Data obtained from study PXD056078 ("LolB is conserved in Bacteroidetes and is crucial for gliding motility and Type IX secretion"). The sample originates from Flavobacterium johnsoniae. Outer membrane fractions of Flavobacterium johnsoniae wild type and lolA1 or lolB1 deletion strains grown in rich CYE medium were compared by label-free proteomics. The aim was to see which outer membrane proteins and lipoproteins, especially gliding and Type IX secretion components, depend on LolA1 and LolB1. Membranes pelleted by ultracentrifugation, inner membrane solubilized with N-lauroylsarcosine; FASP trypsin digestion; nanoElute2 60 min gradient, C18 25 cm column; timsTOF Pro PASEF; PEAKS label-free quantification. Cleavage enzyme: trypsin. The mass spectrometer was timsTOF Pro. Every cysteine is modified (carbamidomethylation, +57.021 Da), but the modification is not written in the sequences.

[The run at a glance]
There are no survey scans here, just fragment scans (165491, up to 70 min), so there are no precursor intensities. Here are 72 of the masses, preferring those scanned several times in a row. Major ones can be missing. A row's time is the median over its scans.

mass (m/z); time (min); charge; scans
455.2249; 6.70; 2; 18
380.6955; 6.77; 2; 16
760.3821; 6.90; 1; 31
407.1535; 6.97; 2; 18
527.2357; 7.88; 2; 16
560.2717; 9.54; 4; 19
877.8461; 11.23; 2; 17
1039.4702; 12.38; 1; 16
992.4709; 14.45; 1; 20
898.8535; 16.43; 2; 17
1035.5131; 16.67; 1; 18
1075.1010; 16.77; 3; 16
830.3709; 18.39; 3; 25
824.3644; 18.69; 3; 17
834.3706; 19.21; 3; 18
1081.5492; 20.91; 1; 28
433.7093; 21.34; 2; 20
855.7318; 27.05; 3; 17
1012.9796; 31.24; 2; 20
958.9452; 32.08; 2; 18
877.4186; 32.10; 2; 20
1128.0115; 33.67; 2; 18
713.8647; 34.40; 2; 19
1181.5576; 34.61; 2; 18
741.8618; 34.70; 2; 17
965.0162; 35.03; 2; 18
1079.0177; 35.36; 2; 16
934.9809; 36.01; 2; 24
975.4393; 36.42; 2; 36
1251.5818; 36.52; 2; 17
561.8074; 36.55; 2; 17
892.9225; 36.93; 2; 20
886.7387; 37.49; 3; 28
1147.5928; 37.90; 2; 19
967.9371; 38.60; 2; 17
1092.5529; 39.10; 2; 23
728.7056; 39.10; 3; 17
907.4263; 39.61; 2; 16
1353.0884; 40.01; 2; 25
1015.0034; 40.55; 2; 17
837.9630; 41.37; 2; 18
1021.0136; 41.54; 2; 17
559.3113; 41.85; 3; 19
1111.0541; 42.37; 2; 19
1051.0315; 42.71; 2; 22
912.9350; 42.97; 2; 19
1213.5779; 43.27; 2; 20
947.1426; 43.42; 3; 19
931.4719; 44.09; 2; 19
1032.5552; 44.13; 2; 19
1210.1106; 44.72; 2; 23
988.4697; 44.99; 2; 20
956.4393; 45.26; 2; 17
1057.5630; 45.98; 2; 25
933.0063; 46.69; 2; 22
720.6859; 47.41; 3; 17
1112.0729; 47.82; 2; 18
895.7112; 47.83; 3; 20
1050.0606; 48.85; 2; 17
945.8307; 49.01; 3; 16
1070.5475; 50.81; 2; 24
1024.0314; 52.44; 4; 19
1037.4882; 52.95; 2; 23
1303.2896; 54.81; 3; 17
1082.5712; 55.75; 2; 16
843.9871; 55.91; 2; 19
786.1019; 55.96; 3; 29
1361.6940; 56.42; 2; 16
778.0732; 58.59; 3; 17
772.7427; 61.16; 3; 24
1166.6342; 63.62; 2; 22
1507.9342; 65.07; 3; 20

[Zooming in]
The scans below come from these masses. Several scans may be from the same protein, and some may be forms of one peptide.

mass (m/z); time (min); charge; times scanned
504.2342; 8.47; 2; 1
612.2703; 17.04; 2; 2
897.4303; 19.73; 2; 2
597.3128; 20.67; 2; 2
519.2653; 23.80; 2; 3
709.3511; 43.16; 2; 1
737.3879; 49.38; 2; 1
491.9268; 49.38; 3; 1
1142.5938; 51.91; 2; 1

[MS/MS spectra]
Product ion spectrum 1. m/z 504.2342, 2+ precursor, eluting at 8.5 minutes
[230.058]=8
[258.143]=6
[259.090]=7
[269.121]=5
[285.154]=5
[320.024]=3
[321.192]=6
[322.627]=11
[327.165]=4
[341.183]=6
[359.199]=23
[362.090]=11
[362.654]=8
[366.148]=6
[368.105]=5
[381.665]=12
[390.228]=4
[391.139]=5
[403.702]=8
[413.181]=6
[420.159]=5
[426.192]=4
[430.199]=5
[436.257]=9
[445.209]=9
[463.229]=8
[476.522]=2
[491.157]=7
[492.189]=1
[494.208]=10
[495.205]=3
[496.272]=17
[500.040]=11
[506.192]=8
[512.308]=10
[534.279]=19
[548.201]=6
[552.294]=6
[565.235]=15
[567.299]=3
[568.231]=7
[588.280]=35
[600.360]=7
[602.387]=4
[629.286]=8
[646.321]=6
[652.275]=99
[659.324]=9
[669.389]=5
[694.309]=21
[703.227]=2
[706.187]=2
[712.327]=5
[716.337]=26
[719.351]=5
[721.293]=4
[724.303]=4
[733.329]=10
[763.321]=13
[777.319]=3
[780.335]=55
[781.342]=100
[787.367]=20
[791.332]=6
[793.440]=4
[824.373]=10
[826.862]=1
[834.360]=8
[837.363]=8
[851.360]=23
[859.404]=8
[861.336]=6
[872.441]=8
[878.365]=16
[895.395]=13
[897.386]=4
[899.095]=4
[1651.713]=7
Peak labels: 494.208 y4, 565.235 y5 +A, 652.275 y6 +S, 780.335 y8 +GA, 851.360 y9 +A, 426.192 y9^2+, 285.154 b4, 420.159 y3-17, 588.280 y6-64, 716.337 y8-64, 381.665 y8-18^2+
Putative peptide: GVAGASAGM(ox)DR (99%)

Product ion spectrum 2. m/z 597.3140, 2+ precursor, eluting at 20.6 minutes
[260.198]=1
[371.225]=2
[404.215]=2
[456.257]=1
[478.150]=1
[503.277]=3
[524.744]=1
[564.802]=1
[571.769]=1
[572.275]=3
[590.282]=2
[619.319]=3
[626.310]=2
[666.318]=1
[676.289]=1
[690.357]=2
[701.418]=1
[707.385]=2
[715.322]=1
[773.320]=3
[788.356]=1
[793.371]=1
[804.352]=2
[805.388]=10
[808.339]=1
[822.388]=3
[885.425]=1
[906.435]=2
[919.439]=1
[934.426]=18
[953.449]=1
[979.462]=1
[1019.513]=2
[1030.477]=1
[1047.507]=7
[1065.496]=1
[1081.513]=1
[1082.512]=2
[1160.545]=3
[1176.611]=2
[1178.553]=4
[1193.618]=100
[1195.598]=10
Peak labels: 260.198 y2 +IK, 456.257 b4, 619.319 b5 +Y, 690.357 b6 +A, 805.388 b7 +D, 934.426 b8 +E, 1047.507 b9 +I, 371.225 y3-18, 1019.513 y9-18, 788.356 b7-17, 1030.477 b9-17, 906.435 a8, 1193.618 precursor
Putative peptide: RLGEYADEIK (99%)

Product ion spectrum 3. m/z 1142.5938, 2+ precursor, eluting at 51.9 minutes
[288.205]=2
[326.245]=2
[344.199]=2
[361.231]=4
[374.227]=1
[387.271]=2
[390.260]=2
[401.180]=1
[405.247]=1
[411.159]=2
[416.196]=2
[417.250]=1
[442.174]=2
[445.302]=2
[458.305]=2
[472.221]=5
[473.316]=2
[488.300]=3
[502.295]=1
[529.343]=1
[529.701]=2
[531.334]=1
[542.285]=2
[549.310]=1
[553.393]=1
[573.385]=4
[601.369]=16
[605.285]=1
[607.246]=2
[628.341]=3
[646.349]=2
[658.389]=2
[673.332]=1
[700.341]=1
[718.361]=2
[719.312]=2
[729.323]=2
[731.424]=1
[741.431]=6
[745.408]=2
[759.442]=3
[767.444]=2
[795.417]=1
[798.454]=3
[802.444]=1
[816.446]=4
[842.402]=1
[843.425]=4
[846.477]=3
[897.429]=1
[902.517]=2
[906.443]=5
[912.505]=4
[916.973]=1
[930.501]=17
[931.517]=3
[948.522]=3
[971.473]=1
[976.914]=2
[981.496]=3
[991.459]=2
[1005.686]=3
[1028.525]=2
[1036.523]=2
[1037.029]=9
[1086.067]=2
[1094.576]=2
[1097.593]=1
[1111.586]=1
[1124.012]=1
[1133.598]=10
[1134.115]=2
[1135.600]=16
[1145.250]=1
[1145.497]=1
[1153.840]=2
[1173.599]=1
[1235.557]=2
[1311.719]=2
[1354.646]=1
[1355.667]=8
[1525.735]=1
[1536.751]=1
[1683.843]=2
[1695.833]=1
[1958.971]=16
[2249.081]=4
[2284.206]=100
Peak labels: 288.205 y2 +LR, 387.271 y3 +V, 458.305 y4 +A, 529.343 y5 +A, 745.408 y7 +DT, 846.477 y8 +T, 1094.576 y10 +FT, 1525.735 y14, 1683.843 y16 +GT, 906.443 y18^2+ +GA, 1958.971 y19 +F, 1036.523 y20^2+ +I, 1086.067 y21^2+ +V, 326.245 b3 +IVI, 473.316 b4 +F, 601.369 b6 +GA, 658.389 b7 +G, 759.442 b8 +T, 816.446 b9 +G, 930.501 b10 +N, 897.429 y18-18^2+, 971.473 y19-17^2+, 741.431 b8-18, 798.454 b9-18, 912.505 b10-18, 1173.599 b12-17, 1133.598 precursor-18^2+, 417.250 VIFG internal
Putative peptide: IVIFGAGTGNPYFTTDTAAVLR (99%)

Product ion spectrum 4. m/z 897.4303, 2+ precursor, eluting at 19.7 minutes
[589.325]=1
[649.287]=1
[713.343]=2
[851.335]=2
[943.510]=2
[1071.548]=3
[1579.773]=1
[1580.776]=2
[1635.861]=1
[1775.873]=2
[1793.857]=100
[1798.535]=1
Peak labels: 589.325 y6, 943.510 y9 +PEK, 1579.773 y15, 649.287 b6, 851.335 b8 +SD, 1580.776 y15 M+1
Putative peptide: VDGVYDSDPEKNASAVK (90%)

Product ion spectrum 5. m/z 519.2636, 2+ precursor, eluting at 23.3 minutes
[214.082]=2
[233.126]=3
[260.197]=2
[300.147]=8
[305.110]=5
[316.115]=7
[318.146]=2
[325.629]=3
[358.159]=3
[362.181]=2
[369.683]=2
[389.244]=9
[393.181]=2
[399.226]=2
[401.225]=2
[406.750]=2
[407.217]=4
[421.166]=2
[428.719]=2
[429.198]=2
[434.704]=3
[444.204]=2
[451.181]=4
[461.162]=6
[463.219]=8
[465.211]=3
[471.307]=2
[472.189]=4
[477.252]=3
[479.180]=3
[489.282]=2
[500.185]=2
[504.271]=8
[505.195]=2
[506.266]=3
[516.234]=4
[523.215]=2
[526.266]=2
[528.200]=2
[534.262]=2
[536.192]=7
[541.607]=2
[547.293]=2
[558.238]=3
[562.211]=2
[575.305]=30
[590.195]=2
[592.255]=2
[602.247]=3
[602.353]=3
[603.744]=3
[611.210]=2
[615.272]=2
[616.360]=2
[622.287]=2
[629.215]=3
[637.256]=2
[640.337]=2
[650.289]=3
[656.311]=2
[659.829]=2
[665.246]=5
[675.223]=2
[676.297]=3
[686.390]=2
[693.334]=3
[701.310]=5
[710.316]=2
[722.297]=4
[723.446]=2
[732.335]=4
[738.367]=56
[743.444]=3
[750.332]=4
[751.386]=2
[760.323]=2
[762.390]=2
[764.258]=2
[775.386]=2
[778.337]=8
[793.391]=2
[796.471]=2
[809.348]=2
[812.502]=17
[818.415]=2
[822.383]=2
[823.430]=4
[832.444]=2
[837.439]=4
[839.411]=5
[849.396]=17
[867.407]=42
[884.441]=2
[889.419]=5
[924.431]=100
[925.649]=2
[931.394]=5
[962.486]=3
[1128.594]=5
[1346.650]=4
Against scan 2, this peptide measures about 156.10 Da lighter. Recurring here: scan 2's y2. Moved by the same mass: scan 2's b5 to 463.219 (b4 here), b6 to 534.262 (b5 here), b8 to 778.337 (b7 here).
Peak labels: 260.197 y2 +IK, 389.244 y3 +E, 504.271 y4 +D, 575.305 y5 +A, 738.367 y6 +Y, 369.683 y6^2+, 867.407 y7 +E, 924.431 y8 +G, 463.219 b4, 534.262 b5 +A, 778.337 b7 +DE, 849.396 y7-18, 760.323 b7-18, 750.332 a7, 316.115 ADE internal, 358.159 DEI internal, 429.198 ADEI internal, 479.180 EYAD internal
Putative peptide: LGEYADEIK (99%)

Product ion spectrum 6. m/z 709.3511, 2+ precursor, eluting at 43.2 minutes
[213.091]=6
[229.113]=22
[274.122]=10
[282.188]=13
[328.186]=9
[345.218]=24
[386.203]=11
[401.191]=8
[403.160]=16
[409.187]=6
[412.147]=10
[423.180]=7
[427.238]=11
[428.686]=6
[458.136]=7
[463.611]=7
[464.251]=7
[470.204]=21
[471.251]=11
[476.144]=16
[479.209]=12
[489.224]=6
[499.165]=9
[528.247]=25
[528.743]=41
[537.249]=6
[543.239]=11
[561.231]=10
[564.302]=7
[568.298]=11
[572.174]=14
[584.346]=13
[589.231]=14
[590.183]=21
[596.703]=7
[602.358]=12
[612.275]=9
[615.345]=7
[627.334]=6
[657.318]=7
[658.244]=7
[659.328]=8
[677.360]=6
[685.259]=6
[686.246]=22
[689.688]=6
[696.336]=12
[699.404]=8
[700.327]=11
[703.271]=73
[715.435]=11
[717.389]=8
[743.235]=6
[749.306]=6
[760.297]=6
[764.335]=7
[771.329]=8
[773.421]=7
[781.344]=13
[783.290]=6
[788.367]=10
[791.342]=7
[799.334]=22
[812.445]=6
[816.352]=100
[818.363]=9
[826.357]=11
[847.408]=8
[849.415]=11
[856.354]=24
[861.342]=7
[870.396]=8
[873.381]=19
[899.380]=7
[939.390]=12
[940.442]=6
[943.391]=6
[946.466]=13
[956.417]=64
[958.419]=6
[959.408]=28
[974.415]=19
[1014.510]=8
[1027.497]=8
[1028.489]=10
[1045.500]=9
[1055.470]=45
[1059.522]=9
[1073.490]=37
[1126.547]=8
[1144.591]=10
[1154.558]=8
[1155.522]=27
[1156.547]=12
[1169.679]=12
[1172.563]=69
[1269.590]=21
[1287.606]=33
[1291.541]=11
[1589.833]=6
Peak labels: 345.218 y3 +VNI, 602.358 y6 +GTV, 715.435 y7 +I, 1144.591 y11, 274.122 b2 +IC, 403.160 b3 +E, 589.231 b5 +GE, 703.271 b6 +N, 816.352 b7 +I, 873.381 b8 +G, 974.415 b9 +T, 1073.490 b10 +V, 1172.563 b11 +V, 328.186 y3-17, 584.346 y6-18, 812.445 y8-17, 1287.606 y12-17, 685.259 b6-18, 686.246 b6-17, 799.334 b7-17, 856.354 b8-17, 956.417 b9-18, 1055.470 b10-18, 1154.558 b11-18, 1155.522 b11-17, 1269.590 b12-17, 561.231 a5, 1045.500 a10, 386.203 NIGT internal, 476.144 CEGE internal
Putative peptide: ICEGENIGTVVNI (99%)

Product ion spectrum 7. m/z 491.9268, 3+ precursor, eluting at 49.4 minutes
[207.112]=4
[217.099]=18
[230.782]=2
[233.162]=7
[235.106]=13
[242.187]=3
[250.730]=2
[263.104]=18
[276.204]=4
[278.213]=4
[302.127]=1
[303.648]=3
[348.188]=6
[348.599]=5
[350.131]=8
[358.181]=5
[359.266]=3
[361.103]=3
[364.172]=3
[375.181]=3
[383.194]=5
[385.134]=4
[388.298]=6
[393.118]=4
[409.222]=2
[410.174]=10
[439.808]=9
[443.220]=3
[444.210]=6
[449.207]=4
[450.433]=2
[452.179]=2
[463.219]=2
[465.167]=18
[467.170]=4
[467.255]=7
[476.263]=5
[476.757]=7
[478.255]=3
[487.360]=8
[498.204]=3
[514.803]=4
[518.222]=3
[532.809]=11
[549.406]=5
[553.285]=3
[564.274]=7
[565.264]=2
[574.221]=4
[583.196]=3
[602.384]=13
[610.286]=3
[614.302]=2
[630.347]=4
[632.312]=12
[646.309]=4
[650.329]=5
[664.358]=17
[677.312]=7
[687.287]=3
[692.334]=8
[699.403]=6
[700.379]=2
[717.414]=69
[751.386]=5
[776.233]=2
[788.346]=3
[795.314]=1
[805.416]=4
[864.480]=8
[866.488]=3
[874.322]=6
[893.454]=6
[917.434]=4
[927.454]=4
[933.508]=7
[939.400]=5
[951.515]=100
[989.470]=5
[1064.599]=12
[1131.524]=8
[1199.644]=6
Peak labels: 388.298 y3 +LKK, 487.360 y4 +V, 602.384 y5 +D, 717.414 y6 +D, 864.480 y7 +F, 951.515 y8 +S, 476.263 y8^2+, 1064.599 y9 +I, 532.809 y9^2+, 263.104 b2 +FD, 410.174 b3 +F, 610.286 b5 +IS, 699.403 y6-18, 700.379 y6-17, 933.508 y8-18, 467.255 y8-18^2+, 235.106 a2, 242.187 LK internal, 463.219 DFIS internal
Putative peptide: FDFISFDDVLKK (99%)

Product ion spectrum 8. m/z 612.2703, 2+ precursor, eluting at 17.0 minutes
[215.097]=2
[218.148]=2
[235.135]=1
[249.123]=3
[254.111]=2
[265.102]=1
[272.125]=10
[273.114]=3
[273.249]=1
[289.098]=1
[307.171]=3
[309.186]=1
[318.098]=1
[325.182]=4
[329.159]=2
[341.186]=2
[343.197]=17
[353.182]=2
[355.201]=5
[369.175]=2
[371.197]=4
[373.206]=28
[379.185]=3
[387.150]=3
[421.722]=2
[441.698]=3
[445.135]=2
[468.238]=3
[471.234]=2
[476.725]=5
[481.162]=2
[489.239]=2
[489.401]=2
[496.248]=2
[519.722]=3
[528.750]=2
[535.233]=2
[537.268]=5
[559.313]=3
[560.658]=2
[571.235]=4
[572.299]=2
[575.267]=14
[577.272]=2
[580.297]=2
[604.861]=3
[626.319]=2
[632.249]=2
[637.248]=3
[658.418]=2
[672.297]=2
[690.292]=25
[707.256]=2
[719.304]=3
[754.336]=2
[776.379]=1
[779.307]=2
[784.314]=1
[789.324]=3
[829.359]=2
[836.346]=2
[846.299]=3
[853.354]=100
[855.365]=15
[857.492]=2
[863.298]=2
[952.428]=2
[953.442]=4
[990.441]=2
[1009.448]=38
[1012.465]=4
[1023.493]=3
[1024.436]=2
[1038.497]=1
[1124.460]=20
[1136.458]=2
Peak labels: 373.206 y3 +PEK, 575.267 y5 +SD, 690.292 y6 +D, 853.354 y7 +Y, 952.428 y8 +V, 476.725 y8^2+, 1009.448 y9 +G, 1124.460 y10 +D, 272.125 b3 +VDG, 371.197 b4 +V, 355.201 y3-18, 836.346 y7-17, 254.111 b3-18, 353.182 b4-18, 343.197 a4
Putative peptide: VDGVYDSDPEK (90%)

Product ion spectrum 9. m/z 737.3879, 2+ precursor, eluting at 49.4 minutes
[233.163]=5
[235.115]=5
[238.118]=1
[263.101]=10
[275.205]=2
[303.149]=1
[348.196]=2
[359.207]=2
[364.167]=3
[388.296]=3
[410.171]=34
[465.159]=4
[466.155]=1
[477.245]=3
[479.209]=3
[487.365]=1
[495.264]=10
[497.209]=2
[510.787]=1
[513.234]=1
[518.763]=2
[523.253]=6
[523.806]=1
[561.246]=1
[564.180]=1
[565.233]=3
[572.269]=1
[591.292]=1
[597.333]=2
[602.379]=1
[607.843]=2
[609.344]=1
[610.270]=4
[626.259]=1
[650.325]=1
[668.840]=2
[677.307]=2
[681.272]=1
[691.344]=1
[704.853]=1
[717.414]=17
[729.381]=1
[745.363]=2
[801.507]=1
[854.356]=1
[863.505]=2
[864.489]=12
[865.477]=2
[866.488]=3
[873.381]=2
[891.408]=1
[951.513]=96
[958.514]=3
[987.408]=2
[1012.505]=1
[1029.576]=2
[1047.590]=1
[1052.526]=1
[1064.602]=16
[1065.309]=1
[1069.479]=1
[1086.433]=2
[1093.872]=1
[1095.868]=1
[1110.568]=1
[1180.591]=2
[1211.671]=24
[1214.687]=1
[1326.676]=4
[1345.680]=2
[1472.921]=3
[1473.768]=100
Same neutral mass as scan 7, in a different charge state and at about the same time. Shared peaks include scan 7's b3, y3, y4, y5, y6, y7, y8 and y9.
Peak labels: 275.205 y2 +KK, 388.296 y3 +L, 487.365 y4 +V, 602.379 y5 +D, 717.414 y6 +D, 359.207 y6^2+, 864.489 y7 +F, 951.513 y8 +S, 1064.602 y9 +I, 1211.671 y10 +F, 1326.676 y11 +D, 263.101 b2 +FD, 410.171 b3 +F, 523.253 b4 +I, 987.408 b8, 1047.590 y9-17, 523.806 y9-18^2+, 597.333 y10-18^2+, 854.356 b7-18, 1473.768 precursor, 465.159 SFDD internal
Putative peptide: FDFISFDDVLKK (99%)

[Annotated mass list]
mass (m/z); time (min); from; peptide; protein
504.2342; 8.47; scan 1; GVAGASAGM(ox)DR; pyrH
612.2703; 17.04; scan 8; VDGVYDSDPEK; pyrH
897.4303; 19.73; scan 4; VDGVYDSDPEKNASAVK; pyrH
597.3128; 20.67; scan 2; RLGEYADEIK; pyrH
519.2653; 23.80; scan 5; LGEYADEIK; pyrH
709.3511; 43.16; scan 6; ICEGENIGTVVNI; pyrH
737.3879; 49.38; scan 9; FDFISFDDVLKK; pyrH
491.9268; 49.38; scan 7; FDFISFDDVLKK; pyrH
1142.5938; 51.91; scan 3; IVIFGAGTGNPYFTTDTAAVLR; pyrH

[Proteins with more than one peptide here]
- Scans 1, 2, 3, 4, 5, 6, 7, 8 and 9: 8 peptides of Uridylate kinase (pyrH, A0A1M5TEC9). These scans cover residues 27-36, 57-67, 125-146, 161-189 and 223-235 of its 235 residues.